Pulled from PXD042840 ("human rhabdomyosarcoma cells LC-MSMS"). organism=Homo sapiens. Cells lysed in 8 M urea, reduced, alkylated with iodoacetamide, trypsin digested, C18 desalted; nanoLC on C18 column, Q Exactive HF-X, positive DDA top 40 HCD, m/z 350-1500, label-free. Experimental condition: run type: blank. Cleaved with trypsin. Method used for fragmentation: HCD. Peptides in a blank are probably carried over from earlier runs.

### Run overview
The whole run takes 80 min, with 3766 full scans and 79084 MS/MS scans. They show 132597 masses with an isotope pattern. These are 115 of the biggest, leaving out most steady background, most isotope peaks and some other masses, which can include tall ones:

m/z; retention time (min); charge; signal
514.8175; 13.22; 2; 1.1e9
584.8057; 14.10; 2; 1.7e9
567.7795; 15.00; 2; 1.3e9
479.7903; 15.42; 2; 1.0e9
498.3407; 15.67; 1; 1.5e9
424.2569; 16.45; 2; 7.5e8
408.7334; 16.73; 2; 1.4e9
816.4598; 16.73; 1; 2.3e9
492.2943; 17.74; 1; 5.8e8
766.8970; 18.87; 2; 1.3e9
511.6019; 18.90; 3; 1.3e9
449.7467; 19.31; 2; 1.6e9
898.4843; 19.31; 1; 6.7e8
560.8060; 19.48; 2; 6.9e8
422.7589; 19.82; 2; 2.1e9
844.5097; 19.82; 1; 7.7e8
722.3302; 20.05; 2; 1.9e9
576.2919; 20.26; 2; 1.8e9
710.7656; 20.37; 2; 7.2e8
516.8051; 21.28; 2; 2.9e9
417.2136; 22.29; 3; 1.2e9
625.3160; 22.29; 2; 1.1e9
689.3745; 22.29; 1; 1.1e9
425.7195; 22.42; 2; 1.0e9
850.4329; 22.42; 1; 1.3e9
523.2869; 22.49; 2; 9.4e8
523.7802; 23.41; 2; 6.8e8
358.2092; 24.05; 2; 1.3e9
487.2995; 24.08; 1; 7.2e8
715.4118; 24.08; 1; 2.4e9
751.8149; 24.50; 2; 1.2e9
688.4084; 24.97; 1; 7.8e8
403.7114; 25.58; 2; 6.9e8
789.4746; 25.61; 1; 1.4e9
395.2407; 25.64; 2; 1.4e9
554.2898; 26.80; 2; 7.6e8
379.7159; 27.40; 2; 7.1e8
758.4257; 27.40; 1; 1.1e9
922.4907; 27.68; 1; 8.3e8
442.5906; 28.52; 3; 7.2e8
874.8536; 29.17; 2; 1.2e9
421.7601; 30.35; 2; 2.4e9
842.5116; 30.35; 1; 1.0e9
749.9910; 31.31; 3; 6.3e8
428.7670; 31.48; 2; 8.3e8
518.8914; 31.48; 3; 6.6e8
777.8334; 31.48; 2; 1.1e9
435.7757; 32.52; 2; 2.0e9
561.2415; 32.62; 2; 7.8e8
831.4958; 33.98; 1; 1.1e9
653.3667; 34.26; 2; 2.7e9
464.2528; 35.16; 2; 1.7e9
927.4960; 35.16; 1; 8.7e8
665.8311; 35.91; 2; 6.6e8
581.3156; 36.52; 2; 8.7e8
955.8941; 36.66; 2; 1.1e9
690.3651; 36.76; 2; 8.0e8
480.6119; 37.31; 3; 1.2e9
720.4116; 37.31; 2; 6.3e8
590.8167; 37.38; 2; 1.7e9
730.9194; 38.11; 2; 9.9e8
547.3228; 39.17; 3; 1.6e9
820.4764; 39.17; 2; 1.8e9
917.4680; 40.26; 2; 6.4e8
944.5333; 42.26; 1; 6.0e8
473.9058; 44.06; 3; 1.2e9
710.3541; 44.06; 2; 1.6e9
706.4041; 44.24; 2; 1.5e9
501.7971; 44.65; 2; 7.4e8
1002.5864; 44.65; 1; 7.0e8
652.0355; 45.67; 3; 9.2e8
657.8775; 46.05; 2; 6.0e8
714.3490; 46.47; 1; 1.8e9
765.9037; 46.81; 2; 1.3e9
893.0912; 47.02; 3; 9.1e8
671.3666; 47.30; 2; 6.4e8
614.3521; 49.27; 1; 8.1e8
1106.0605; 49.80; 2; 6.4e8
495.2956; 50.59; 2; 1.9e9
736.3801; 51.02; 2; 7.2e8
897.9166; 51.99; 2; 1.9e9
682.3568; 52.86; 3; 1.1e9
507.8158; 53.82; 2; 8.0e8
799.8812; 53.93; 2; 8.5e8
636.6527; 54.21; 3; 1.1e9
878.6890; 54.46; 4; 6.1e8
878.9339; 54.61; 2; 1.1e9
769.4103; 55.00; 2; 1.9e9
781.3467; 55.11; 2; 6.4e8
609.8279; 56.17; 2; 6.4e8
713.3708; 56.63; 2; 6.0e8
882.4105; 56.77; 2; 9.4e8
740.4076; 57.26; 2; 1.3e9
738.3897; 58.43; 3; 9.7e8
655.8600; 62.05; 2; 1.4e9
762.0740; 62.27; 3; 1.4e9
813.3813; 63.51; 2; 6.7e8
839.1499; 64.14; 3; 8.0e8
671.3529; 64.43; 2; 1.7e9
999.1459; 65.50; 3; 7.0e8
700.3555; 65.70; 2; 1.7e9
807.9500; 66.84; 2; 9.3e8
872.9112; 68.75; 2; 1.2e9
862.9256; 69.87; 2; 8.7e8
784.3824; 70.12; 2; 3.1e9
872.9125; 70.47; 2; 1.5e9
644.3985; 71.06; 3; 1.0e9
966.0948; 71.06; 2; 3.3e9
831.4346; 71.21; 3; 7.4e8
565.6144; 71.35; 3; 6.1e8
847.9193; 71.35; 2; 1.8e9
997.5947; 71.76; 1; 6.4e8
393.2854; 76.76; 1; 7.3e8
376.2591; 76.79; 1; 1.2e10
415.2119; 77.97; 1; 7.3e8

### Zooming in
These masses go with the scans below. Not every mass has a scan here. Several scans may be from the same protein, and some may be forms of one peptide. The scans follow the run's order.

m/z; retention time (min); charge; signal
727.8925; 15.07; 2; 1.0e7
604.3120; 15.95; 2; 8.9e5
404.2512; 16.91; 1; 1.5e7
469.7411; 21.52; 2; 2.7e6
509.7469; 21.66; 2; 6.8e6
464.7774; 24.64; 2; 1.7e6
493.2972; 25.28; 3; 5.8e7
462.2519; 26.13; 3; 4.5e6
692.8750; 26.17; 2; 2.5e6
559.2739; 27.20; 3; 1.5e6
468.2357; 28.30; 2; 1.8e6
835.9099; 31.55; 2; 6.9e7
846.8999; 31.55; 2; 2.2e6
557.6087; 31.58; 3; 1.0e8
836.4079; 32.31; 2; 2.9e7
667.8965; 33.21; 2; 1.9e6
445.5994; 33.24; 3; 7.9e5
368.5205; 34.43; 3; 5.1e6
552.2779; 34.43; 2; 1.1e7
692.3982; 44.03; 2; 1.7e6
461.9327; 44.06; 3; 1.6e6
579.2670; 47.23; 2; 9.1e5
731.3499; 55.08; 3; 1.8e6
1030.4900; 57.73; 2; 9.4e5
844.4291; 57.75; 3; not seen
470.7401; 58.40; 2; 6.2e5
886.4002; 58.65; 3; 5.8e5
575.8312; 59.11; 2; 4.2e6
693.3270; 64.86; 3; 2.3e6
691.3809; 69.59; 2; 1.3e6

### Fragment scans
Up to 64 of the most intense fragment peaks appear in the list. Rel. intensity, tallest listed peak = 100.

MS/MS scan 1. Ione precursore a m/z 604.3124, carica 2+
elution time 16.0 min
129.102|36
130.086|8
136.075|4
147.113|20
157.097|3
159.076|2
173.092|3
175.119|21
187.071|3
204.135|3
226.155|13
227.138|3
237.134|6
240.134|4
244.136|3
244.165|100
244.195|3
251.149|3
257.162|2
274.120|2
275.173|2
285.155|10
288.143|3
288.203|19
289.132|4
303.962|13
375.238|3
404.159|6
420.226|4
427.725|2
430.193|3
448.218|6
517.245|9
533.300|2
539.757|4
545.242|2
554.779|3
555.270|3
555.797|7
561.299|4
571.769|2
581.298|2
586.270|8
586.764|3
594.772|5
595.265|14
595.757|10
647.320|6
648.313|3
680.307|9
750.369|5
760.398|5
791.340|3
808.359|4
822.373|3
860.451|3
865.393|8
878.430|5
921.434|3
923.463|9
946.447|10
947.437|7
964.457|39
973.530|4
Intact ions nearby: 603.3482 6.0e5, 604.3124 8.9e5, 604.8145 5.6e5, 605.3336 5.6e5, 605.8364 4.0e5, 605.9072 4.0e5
Possible identities: {"VGQYIC[Carbamidomethyl]KDPK": "firm"}
Explained peaks:
129.102  a2
130.086  y1-NH3
136.075  Imm-Y
147.113  y1
157.097  b2
226.155  y2-H2O
227.138  y2-NH3
244.165  y2
257.162  a3
274.120  int(IC[Carbamidomethyl])
285.155  b3
289.132  int(C[Carbamidomethyl]K)
404.159  int(C[Carbamidomethyl]KD)
420.226  a4
448.218  b4
517.245  int(IC[Carbamidomethyl]KD)
554.779  y9++
561.299  b5
647.320  y5
760.398  y6
923.463  y7
946.447  b8-H2O
947.437  b8-NH3
964.457  b8

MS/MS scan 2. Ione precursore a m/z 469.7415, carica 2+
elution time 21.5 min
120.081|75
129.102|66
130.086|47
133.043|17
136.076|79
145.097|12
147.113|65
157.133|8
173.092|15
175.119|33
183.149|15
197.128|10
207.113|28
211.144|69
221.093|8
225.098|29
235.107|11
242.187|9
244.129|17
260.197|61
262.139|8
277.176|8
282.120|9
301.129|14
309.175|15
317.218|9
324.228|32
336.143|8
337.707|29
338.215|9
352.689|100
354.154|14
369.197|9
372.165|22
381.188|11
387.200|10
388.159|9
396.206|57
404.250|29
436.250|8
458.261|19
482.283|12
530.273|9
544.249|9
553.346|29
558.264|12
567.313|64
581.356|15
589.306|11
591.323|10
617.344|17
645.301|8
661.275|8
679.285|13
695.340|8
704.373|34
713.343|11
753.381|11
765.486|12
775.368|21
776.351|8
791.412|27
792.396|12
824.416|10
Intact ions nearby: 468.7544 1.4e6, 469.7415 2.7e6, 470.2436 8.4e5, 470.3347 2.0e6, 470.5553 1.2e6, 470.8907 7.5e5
Possible identities: {"FSHYSGLK": "firm"}
Explained peaks:
120.081  Imm-F
129.102  y1-H2O
130.086  y1-NH3
136.076  Imm-Y
147.113  y1
207.113  a2
225.098  int(SH)
235.107  b2
242.187  y2-H2O
260.197  y2
301.129  int(HY)
317.218  y3
352.689  y6++
354.154  b3-H2O
372.165  b3
387.200  y7-H2O++
388.159  int(SHY)
396.206  y7++
404.250  y4
567.313  y5
661.275  b6-H2O
679.285  b6
704.373  y6

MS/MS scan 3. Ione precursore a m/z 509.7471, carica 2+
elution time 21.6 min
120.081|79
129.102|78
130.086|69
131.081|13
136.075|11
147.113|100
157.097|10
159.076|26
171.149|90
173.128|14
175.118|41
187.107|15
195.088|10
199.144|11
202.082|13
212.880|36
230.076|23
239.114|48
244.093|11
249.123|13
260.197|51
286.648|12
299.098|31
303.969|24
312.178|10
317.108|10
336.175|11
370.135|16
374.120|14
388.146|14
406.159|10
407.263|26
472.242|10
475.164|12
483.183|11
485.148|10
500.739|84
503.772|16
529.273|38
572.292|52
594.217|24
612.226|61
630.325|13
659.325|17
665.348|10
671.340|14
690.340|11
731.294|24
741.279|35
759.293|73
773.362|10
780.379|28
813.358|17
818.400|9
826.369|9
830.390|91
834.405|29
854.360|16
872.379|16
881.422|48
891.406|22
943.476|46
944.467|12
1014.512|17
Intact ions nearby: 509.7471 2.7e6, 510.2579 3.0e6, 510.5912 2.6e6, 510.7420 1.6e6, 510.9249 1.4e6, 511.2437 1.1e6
Possible identities: {"HTDEEFLK": "firm"}
Explained peaks:
120.081  Imm-F
129.102  y1-H2O
130.086  y1-NH3
147.113  y1
239.114  b2
260.197  y2
374.120  int(DEE)
406.159  int(EEF)
407.263  y3
475.164  int(TDEE)
483.183  b4
500.739  precursor-H2O++
594.217  b5-H2O
612.226  b5
665.348  y5
731.294  a6
741.279  b6-H2O
759.293  b6
780.379  y6
854.360  b7-H2O
872.379  b7
881.422  y7

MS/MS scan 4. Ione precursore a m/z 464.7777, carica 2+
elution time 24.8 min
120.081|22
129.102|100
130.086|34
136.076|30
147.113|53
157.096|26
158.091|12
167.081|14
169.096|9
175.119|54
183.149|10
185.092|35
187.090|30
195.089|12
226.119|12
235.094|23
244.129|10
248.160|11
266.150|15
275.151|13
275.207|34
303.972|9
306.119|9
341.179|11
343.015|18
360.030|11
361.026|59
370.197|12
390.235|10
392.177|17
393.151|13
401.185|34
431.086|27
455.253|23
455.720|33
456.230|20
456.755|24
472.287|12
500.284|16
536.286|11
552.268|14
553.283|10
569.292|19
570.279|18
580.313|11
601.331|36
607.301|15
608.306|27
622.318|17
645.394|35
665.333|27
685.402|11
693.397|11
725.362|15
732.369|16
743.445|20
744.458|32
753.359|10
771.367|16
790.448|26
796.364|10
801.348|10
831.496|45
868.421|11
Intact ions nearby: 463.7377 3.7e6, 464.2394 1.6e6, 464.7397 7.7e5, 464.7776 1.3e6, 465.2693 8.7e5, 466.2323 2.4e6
Possible identities: {"PSVGVVDKK": "firm"}
Explained peaks:
129.102  y1-H2O
130.086  y1-NH3
147.113  y1
157.096  a2
167.081  b2-H2O
185.092  b2
226.119  int(SVG-H2O)
244.129  int(SVG)
266.150  b3-H2O
275.207  y2
341.179  b4
390.235  y3
645.394  y6
744.458  y7
831.496  y8

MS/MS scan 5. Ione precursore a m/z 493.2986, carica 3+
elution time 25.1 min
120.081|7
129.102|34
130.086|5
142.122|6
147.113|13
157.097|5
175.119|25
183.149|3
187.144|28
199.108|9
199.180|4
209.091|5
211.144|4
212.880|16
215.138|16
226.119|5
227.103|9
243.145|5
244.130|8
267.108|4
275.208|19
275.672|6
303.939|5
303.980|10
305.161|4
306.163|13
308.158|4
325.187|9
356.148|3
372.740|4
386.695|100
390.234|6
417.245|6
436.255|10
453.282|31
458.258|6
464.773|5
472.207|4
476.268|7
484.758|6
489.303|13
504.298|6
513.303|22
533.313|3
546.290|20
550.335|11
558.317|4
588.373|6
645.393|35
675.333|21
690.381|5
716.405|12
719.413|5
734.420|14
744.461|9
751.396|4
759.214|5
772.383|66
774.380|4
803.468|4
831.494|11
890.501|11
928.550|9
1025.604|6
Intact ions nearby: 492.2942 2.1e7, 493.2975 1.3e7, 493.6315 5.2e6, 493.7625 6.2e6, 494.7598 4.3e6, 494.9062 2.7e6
Compared with scan 4, the neutral mass is about 549.33 Da heavier. Recurring here: that scan's y1, y2, y3, y6, y7 and y8. Moved by the same mass: that scan's b2 to 734.420 (b7 here), b4 to 890.501 (b9 here).
Possible identities: {"KNPLPPSVGVVDKK": "firm"}
Explained peaks:
129.102  y1-H2O
130.086  y1-NH3
147.113  y1
226.119  b2-NH3
243.145  b2
244.130  int(SVG)
275.208  y2
275.672  b5++
325.187  int(NPL)
390.234  y3
417.245  b8++
436.255  b4-NH3
453.282  b4
464.773  y9++
489.303  y4
504.298  y10-H2O++
513.303  y10++
533.313  b5-NH3
550.335  b5
588.373  y5
645.393  y6
716.405  b7-H2O
734.420  b7
744.461  y7
831.494  y8
890.501  b9
928.550  y9
1025.604  y10

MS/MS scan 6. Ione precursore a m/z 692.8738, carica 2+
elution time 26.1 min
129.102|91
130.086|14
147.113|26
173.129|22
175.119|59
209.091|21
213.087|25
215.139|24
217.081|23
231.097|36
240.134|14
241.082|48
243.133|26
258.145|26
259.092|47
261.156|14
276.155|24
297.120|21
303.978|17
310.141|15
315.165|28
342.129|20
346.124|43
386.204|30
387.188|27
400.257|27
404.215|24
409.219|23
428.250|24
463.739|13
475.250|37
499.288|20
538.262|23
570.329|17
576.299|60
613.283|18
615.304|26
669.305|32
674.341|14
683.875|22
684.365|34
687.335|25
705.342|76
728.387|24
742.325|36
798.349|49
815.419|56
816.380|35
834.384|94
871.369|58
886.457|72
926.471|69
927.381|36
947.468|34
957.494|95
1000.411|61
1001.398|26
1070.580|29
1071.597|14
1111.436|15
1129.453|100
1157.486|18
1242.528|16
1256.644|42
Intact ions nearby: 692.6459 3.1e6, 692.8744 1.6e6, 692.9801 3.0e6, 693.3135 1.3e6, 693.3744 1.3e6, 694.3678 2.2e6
Possible identities: {"KGEIAASIATHMR": "firm"}
Explained peaks:
175.119  y1
315.165  b3
400.257  a4
428.250  b4
499.288  b5
570.329  b6
615.304  y5
684.365  precursor-NH3++
728.387  y6
815.419  y7
886.457  y8
957.494  y9
1070.580  y10
1256.644  y12

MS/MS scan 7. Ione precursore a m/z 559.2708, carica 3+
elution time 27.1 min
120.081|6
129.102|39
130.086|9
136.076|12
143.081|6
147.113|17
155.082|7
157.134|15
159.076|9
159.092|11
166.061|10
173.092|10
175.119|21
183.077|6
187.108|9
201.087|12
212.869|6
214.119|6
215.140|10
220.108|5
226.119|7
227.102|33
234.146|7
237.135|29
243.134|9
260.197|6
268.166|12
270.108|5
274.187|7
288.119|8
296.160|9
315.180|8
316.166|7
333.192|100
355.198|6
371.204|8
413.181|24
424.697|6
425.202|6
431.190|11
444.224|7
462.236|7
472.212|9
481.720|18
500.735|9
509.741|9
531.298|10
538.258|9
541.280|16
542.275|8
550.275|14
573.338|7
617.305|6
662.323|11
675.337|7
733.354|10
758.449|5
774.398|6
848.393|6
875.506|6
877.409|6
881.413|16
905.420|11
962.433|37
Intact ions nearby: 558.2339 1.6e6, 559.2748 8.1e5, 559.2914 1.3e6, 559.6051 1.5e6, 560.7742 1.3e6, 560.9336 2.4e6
Possible identities: {"EAIESAIGGN[Deamidated]AYQHSK": "firm"}
Explained peaks:
129.102  y1-H2O
130.086  y1-NH3
136.076  Imm-Y
147.113  y1
173.092  a2
183.077  b2-H2O
201.087  b2
234.146  y2
270.108  int(ESA-H2O)
288.119  int(ESA)
296.160  b3-H2O
371.204  y3
424.697  y7++
425.202  b4-H2O
481.720  y9++
538.258  y10++
617.305  y12++
662.323  y5
733.354  y6
848.393  y7
905.420  y8
962.433  y9

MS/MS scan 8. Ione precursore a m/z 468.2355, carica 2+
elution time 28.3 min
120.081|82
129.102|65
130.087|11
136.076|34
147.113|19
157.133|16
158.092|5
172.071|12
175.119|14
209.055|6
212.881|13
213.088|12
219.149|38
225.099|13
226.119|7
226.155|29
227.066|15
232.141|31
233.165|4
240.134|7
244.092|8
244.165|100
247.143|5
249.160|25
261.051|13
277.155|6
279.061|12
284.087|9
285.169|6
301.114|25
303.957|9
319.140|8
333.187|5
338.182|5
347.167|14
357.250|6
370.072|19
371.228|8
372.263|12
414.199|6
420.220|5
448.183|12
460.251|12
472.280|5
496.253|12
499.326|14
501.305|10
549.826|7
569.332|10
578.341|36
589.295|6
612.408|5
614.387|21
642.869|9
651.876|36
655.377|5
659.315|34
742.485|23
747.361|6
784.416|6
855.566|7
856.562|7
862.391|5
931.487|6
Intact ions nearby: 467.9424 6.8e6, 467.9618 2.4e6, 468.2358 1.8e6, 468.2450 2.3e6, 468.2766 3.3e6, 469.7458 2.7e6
Possible identities: {"YLYYTGR": "firm"}
Explained peaks:
136.076  Imm-Y
158.092  y1-NH3
175.119  y1
232.141  y2
249.160  a2
277.155  b2
333.187  y3
496.253  y4
659.315  y5

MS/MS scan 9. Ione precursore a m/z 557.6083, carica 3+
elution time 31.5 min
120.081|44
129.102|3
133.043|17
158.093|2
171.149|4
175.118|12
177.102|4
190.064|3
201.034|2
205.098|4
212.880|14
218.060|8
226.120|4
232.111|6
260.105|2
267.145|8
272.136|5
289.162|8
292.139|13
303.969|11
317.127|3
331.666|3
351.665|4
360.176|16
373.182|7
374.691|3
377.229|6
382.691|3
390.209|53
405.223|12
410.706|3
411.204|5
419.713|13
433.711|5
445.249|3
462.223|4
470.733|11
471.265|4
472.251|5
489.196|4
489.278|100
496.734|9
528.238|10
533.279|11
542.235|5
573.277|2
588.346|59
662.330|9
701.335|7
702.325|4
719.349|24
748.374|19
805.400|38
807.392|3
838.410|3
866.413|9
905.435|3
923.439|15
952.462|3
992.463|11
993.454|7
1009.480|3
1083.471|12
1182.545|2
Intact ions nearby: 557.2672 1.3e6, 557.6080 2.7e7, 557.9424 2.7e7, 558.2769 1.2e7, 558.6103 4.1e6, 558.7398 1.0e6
Possible identities: {"PGHLQEGFGC[Carbamidomethyl]VVTNR": "firm"}
Explained peaks:
120.081  Imm-F
133.043  Imm-C(cam)
158.093  y1-NH3
175.118  y1
177.102  int(GF-CO)
190.064  int(GC[Carbamidomethyl]-CO)
205.098  int(GF)
218.060  int(GC[Carbamidomethyl])
232.111  int(C[Carbamidomethyl]V-CO)
260.105  int(C[Carbamidomethyl]V)
267.145  b5++
272.136  y2-NH3
289.162  y2
292.139  b3
317.127  int(GC[Carbamidomethyl]V)
331.666  b6++
351.665  b7-NH3++
360.176  b7++
373.182  y3-NH3
374.691  y6++
377.229  a4
390.209  y3
405.223  b4
433.711  b8++
462.223  b9++
471.265  y4-H2O
472.251  y4-NH3
489.278  y4
496.734  y9-NH3++
533.279  b5
542.235  b10++
588.346  y5
662.330  b6
701.335  b7-H2O
702.325  b7-NH3
719.349  b7
748.374  y6
805.400  y7
866.413  b8
905.435  b9-H2O
923.439  b9
952.462  y8
992.463  y9-NH3
1009.480  y9
1083.471  b10
1182.545  b11

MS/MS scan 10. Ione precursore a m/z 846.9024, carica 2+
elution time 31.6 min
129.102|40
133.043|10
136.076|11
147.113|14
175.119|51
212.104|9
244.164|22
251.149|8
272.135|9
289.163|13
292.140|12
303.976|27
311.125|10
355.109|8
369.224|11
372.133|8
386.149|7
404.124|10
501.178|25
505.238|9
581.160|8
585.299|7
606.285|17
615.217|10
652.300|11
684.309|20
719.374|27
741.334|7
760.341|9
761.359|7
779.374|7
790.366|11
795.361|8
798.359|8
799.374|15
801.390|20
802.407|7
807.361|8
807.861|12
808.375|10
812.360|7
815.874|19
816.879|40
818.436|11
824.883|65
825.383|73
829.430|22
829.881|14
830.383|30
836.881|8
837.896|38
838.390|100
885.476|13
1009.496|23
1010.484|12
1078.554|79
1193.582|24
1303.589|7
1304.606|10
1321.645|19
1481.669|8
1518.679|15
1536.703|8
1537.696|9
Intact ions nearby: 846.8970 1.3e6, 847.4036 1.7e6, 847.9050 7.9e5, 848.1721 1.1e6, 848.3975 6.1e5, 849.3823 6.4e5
Against scan 9, this peptide measures about 21.99 Da heavier. The peaks in common include scan 9's b3, y1, y2 and y9. Shifted by that mass: that scan's b6 to 684.309, b7 to 741.334.
Possible identities: {"PGHLQEGFGC[Carbamidomethyl]VVTNR with a sodium ion in place of a proton (+21.982 Da) (unlocalised)": "good"}
Explained peaks:
133.043  Imm-C(cam)
175.119  y1
272.135  y2-NH3
289.163  y2
292.140  b3
505.238  y9++
652.300  b12++
684.309  b6
741.334  b7
761.359  y13-NH3++
798.359  y14++
837.896  precursor-H2O++
838.390  precursor-NH3++
1009.496  y9
1303.589  b12
1518.679  b14

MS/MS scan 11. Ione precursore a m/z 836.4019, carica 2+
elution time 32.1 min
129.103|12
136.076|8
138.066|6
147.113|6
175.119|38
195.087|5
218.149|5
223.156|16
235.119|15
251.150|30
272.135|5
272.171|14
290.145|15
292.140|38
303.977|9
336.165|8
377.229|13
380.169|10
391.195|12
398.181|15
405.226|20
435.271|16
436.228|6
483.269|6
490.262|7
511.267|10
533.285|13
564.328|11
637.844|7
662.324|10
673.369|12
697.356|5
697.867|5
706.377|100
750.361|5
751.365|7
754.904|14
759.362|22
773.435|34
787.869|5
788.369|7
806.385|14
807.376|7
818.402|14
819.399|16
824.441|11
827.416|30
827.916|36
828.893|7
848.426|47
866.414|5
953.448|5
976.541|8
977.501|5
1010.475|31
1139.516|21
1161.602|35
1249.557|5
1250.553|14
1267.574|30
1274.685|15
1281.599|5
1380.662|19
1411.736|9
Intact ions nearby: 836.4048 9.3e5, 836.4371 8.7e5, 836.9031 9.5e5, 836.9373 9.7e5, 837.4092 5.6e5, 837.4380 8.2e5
Relative to scan 9, this peptide measures about 0.99 Da heavier. The peaks in common include scan 9's b3, b4, b5, b6, b8 and y1. Shifted by that mass: scan 9's y2 to 290.145, y3 to 391.195, y4 to 490.262, y7 to 806.385, y8 to 953.448.
Possible identities: {"PGHLQEGFGC[Carbamidomethyl]VVTN[Deamidated]R": "firm"}
Explained peaks:
175.119  y1
272.135  y2-H2O
290.145  y2
292.140  b3
377.229  a4
391.195  y3
405.226  b4
436.228  int(GHLQ)
490.262  y4
533.285  b5
662.324  b6
750.361  y13-H2O++
759.362  y13++
787.869  y14++
788.369  y7-H2O
806.385  y7
866.414  b8
953.448  y8
1010.475  y9
1139.516  y10
1249.557  y11-H2O
1250.553  y11-NH3
1267.574  y11
1281.599  b12
1380.662  y12

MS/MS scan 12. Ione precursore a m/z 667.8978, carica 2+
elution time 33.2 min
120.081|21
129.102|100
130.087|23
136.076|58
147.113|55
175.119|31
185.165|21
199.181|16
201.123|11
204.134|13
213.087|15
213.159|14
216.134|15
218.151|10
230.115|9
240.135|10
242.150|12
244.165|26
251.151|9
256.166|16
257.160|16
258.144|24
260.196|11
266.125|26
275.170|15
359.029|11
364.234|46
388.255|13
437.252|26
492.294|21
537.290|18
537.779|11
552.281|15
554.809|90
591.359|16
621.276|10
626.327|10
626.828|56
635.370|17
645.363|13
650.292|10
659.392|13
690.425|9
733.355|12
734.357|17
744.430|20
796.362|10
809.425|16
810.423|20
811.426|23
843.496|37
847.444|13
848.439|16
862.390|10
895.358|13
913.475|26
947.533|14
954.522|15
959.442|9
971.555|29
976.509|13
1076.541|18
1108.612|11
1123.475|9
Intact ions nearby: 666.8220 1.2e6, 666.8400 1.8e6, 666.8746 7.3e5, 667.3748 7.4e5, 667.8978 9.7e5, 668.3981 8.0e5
Possible identities: {"LLHQVVEQLQK": "firm"}
Explained peaks:
129.102  y1-H2O
130.087  y1-NH3
147.113  y1
199.181  a2
257.160  y2-H2O
258.144  y2-NH3
275.170  y2
364.234  b3
388.255  y3
492.294  b4
554.809  y9++
591.359  b5
645.363  y5
690.425  b6
744.430  y6
843.496  y7
947.533  b8
954.522  y8-NH3
971.555  y8
1108.612  y9

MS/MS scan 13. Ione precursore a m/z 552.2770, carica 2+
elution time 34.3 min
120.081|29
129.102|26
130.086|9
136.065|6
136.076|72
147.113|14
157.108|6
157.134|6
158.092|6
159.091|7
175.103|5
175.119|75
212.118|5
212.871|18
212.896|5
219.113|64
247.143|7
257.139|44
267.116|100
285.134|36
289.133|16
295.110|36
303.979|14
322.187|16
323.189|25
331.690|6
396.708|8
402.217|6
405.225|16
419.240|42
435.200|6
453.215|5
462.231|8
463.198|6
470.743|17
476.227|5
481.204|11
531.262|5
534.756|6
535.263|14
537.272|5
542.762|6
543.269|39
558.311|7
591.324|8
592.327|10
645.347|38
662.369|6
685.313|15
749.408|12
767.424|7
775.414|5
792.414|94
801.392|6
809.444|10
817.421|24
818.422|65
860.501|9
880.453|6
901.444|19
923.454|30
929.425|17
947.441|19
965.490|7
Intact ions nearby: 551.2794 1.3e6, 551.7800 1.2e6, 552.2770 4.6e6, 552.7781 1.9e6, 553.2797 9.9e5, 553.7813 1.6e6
Possible identities: {"YMFSRPFR": "firm"}
Explained peaks:
120.081  Imm-F
136.076  Imm-Y
157.108  y1-H2O
158.092  y1-NH3
175.119  y1
267.116  a2
295.110  b2
322.187  y2
331.690  y5++
396.708  y6-NH3++
402.217  y3-NH3
405.225  y6++
419.240  y3
462.231  y7-NH3++
470.743  y7++
543.269  precursor-H2O++
558.311  y4-NH3
645.347  y5-NH3
662.369  y5
685.313  b5
792.414  y6-NH3
809.444  y6
901.444  a7
923.454  y7-NH3
929.425  b7

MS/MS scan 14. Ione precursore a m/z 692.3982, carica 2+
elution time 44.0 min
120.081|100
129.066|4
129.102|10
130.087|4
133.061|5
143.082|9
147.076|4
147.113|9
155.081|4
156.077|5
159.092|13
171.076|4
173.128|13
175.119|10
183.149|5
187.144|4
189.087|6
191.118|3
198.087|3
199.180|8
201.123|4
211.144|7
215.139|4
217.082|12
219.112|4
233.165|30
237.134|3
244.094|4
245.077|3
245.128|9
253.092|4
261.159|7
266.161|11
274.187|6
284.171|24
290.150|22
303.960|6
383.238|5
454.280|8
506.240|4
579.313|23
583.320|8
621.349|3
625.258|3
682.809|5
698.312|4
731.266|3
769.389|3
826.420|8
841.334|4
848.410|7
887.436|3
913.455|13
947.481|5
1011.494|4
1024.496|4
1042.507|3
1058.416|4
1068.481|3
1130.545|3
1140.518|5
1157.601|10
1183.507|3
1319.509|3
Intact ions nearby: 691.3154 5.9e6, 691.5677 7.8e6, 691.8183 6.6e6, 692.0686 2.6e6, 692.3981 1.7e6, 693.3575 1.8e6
Possible identities: {"LLPLVHQC[Carbamidomethyl]YLK": "good"}
Explained peaks:
129.102  y1-H2O
130.087  y1-NH3
147.113  y1
199.180  a2
579.313  y9++
848.410  y6
947.481  y7
1157.601  y9

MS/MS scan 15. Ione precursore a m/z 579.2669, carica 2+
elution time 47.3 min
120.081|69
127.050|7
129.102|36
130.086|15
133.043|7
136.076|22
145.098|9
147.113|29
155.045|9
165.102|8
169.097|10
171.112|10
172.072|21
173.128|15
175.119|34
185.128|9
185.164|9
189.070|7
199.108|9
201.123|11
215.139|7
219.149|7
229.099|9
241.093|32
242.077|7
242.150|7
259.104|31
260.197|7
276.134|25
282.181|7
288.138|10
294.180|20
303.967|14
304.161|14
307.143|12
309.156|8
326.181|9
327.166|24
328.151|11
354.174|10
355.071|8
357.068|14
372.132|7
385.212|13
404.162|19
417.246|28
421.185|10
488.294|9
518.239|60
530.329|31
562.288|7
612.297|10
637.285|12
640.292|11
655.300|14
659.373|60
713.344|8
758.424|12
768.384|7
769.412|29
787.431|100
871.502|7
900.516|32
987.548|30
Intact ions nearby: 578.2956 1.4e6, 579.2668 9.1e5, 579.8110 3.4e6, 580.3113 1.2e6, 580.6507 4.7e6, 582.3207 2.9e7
Possible identities: {"C[Pyro-carbamidomethyl]LFVHPNC[Carbamidomethyl]K": "fair"}
Explained peaks:
120.081  Imm-F
129.102  y1-H2O
130.086  y1-NH3
133.043  Imm-C(cam)
147.113  y1
229.099  a2
307.143  y2
328.151  y5++
372.132  int(PNC[Carbamidomethyl])
404.162  b3
421.185  y3
518.239  y4
612.297  a5
640.292  b5
655.300  y5

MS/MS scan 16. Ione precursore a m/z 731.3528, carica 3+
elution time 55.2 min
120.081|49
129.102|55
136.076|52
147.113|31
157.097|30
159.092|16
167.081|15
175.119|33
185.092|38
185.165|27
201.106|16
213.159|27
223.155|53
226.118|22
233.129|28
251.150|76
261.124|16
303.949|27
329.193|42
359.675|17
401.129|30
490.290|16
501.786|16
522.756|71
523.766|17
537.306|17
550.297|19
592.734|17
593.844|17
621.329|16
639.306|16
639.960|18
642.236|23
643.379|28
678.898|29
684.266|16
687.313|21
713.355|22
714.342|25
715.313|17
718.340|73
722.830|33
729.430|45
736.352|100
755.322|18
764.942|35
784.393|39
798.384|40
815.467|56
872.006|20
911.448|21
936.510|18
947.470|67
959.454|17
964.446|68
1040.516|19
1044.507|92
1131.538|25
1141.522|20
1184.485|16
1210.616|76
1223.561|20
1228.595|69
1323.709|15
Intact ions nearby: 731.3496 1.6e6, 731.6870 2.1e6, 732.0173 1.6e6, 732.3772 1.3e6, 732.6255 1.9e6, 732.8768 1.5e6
Possible identities: {"KEETFTPMPSPYYMELTK": "firm"}
Explained peaks:
120.081  Imm-F
129.102  y1-H2O
136.076  Imm-Y
147.113  y1
185.092  b3-H2O++
359.675  b6-H2O++
490.290  y4
522.756  y8++
621.329  y5
718.340  b6-H2O
736.352  b6
784.393  y6
964.446  b8
1044.507  y8
1131.538  y9
1228.595  y10

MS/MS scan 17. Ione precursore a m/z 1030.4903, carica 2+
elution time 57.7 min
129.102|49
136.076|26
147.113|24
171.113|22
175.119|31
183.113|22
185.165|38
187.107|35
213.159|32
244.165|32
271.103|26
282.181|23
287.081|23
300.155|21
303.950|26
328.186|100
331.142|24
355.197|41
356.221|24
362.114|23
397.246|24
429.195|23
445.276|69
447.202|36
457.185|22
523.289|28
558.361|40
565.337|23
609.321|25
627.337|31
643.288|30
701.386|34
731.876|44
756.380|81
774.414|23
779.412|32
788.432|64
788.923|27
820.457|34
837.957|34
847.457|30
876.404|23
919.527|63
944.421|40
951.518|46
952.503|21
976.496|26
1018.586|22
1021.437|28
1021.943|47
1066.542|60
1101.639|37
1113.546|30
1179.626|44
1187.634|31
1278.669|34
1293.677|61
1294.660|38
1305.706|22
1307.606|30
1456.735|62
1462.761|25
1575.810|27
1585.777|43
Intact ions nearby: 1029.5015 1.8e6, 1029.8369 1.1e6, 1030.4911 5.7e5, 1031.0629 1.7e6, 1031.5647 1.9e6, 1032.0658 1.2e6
Possible identities: {"GSC[Carbamidomethyl]GLEYNLDYTELGLQK": "firm"}
Explained peaks:
129.102  y1-H2O
136.076  Imm-Y
147.113  y1
287.081  b3-H2O
300.155  int(GLE)
331.142  int(C[Carbamidomethyl]GL)
362.114  b4
445.276  y4
457.185  b5-H2O
558.361  y5
951.518  y8
1066.542  y9
1179.626  y10
1293.677  y11
1456.735  y12
1585.777  y13

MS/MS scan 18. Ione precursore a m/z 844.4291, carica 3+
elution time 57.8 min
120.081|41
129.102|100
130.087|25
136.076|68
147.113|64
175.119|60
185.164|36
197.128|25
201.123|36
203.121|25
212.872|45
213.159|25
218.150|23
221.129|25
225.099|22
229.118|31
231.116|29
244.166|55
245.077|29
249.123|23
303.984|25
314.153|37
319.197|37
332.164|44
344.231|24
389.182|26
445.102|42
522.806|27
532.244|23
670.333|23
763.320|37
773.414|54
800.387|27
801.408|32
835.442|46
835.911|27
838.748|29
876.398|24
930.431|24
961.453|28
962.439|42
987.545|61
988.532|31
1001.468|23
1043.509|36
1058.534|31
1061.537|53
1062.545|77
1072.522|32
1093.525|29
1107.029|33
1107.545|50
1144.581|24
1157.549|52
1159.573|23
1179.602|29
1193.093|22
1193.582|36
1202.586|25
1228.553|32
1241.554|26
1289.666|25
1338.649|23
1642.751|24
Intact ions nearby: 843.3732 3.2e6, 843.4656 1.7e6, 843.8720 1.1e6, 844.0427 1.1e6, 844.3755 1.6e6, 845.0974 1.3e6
Possible identities: {"MLAEREEALEEADELDRLVTAK": "good"}
Explained peaks:
129.102  y1-H2O
130.087  y1-NH3
147.113  y1
201.123  y2-NH3
218.150  y2
319.197  y3
344.231  y6++
522.806  y9++
801.408  y14++
838.748  precursor-NH3+++
930.431  b8
1043.509  b9
1107.029  b19++
1157.549  b20++
1193.093  b21++

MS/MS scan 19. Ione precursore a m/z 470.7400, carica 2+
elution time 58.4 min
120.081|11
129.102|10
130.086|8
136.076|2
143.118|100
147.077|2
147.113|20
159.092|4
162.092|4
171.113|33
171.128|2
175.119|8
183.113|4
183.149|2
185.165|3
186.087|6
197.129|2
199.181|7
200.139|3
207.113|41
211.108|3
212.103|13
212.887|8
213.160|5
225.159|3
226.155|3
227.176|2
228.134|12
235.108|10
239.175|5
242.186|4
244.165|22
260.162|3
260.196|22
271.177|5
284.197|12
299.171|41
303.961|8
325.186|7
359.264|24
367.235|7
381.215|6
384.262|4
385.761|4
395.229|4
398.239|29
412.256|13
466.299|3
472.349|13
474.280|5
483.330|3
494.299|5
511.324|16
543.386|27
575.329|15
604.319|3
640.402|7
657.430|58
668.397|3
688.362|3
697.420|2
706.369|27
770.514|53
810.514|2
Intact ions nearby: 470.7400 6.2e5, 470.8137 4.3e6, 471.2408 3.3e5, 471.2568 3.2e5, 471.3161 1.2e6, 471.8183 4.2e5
Possible identities: {"SFMTWLR": "good"}
Explained peaks:
120.081  Imm-F
159.092  Imm-W
175.119  y1
207.113  a2
235.108  b2
271.177  y2-NH3
474.280  y3
575.329  y4
688.362  y5-H2O
706.369  y5

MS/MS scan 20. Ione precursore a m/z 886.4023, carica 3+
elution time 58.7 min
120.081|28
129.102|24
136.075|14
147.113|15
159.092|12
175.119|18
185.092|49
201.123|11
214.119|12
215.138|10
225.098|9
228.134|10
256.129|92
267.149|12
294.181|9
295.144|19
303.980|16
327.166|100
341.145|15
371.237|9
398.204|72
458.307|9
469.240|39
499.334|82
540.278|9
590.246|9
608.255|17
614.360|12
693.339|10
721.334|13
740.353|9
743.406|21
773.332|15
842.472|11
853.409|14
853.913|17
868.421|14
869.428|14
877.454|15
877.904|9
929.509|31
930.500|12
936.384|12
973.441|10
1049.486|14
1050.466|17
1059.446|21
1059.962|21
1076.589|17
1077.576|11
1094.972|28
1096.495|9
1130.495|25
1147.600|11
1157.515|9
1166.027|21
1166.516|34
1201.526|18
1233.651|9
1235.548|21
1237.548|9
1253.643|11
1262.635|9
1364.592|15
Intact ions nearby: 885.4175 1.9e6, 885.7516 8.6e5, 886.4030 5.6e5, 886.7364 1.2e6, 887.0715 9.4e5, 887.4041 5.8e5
Possible identities: unassigned

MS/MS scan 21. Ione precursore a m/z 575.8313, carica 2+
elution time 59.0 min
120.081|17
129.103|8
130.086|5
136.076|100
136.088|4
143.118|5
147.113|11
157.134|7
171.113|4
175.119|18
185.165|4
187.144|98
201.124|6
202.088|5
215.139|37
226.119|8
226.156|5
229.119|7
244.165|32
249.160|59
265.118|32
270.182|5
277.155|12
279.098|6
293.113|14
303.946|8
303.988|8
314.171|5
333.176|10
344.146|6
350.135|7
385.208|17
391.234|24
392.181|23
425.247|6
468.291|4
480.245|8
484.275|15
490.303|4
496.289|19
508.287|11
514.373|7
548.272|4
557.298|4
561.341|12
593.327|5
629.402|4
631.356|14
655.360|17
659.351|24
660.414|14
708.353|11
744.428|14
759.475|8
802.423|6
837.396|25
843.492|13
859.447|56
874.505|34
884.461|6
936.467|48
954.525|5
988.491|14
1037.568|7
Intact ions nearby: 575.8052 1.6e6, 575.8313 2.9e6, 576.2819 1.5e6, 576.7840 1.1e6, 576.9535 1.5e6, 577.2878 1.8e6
Possible identities: {"LYDVVAVFPK": "firm"}
Explained peaks:
120.081  Imm-F
129.103  y1-H2O
130.086  y1-NH3
136.076  Imm-Y
147.113  y1
226.156  y2-H2O
244.165  y2
249.160  a2
270.182  int(VVA)
277.155  b2
314.171  int(DVV)
385.208  int(DVVA)
391.234  y3
392.181  b3
490.303  y4
561.341  y5
660.414  y6
759.475  y7
874.505  y8
1037.568  y9
Probable second peptide in the scan: YEGFFGLYR, charge 2, m/z 576.28; its peaks: y1 175.119, b2 293.113, b3 350.135, y4 508.287, y5 655.360, y6 802.423, y7 859.447, y8 988.491

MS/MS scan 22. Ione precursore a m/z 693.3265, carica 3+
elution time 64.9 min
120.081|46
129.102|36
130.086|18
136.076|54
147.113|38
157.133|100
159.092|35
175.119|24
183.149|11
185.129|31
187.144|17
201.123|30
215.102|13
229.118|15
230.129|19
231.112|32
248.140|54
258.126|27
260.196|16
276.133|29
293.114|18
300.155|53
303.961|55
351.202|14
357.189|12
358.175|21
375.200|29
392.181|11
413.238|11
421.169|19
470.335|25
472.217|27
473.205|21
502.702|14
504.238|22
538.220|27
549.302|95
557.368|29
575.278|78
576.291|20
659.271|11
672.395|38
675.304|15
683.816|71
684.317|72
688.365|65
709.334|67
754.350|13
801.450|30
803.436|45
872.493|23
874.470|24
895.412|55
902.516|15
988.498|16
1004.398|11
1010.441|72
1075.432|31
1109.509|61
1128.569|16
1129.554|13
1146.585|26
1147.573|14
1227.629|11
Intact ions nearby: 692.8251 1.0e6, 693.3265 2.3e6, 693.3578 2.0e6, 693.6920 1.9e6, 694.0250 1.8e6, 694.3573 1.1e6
Possible identities: {"[Acetyl]-MDNSGKEAEAMALLAEAER": "firm"}
Explained peaks:
175.119  y1
357.189  y3-H2O
358.175  y3-NH3
375.200  y3
502.702  b9++
504.238  y4
538.220  b10++
575.278  y5
688.365  y6
801.450  y7
872.493  y8
1004.398  b9
1075.432  b10

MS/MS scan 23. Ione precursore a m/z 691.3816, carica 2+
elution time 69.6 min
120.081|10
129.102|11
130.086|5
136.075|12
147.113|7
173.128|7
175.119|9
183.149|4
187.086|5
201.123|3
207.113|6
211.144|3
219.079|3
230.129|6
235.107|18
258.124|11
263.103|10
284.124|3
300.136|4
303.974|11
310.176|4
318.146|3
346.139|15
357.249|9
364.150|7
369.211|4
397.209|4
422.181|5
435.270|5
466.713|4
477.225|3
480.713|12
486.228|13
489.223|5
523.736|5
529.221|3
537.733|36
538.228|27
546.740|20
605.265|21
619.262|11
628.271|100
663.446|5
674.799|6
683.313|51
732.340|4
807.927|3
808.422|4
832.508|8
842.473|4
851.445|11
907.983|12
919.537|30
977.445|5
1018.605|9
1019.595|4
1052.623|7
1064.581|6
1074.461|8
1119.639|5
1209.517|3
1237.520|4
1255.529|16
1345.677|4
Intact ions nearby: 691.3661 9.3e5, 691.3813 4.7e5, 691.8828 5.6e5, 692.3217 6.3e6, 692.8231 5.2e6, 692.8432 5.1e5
Possible identities: {"DFTVSGNLLFIR": "firm"}
Explained peaks:
120.081  Imm-F
175.119  y1
235.107  a2
263.103  b2
346.139  b3-H2O
364.150  b3
435.270  y3
832.508  y7
919.537  y8
1018.605  y9

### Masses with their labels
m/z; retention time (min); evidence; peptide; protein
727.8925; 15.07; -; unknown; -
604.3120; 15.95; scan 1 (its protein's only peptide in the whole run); VGQYIC[Carbamidomethyl]KDPK; TM2D1 (rests on one peptide)
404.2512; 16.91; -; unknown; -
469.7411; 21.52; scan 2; FSHYSGLK; SERBP1
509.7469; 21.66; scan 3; HTDEEFLK; ILKAP
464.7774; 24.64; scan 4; PSVGVVDKK; SERBP1
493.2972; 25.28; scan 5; KNPLPPSVGVVDKK; SERBP1
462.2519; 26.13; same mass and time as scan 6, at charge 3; KGEIAASIATHMR; SCO1
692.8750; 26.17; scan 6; KGEIAASIATHMR; SCO1
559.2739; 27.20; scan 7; EAIESAIGGN[Deamidated]AYQHSK; DYNLT1
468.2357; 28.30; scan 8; YLYYTGR; PSMD3
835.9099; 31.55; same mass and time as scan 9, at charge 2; PGHLQEGFGC[Carbamidomethyl]VVTNR; SERBP1
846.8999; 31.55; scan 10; PGHLQEGFGC[Carbamidomethyl]VVTNR and a sodium ion in place of a proton (+21.982 Da), position not fixed by the fragments; SERBP1
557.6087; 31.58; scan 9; PGHLQEGFGC[Carbamidomethyl]VVTNR; SERBP1
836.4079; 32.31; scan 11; PGHLQEGFGC[Carbamidomethyl]VVTN[Deamidated]R; SERBP1
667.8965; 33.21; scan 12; LLHQVVEQLQK; POLB
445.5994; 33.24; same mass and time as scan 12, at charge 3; LLHQVVEQLQK; POLB
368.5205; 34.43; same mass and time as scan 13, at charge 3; YMFSRPFR; RPL21
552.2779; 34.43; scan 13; YMFSRPFR; RPL21
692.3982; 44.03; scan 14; LLPLVHQC[Carbamidomethyl]YLK; GLRX2
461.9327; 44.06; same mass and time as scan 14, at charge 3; LLPLVHQC[Carbamidomethyl]YLK; GLRX2
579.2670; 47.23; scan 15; C[Pyro-carbamidomethyl]LFVHPNC[Carbamidomethyl]K (uncertain); ZC3H14, if the peptide is right
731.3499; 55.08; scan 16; KEETFTPMPSPYYMELTK; GINS2
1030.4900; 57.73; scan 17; GSC[Carbamidomethyl]GLEYNLDYTELGLQK; SARAF
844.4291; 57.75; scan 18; MLAEREEALEEADELDRLVTAK; NOL12
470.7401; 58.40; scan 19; SFMTWLR; MED27
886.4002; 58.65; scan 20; unknown; -
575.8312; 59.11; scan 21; LYDVVAVFPK; RPP30
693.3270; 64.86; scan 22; [Acetyl]-MDNSGKEAEAMALLAEAER; NAPA
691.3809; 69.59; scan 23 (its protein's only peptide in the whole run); DFTVSGNLLFIR; CTAG2 (rests on one peptide)

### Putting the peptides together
- Scans 2, 4, 5, 9, 10 and 11: 4 peptides of SERPINE1 mRNA-binding protein 1 (SERBP1, Q8NC51). These scans cover residues 2-16, 79-92 and 204-211 of its 408 residues.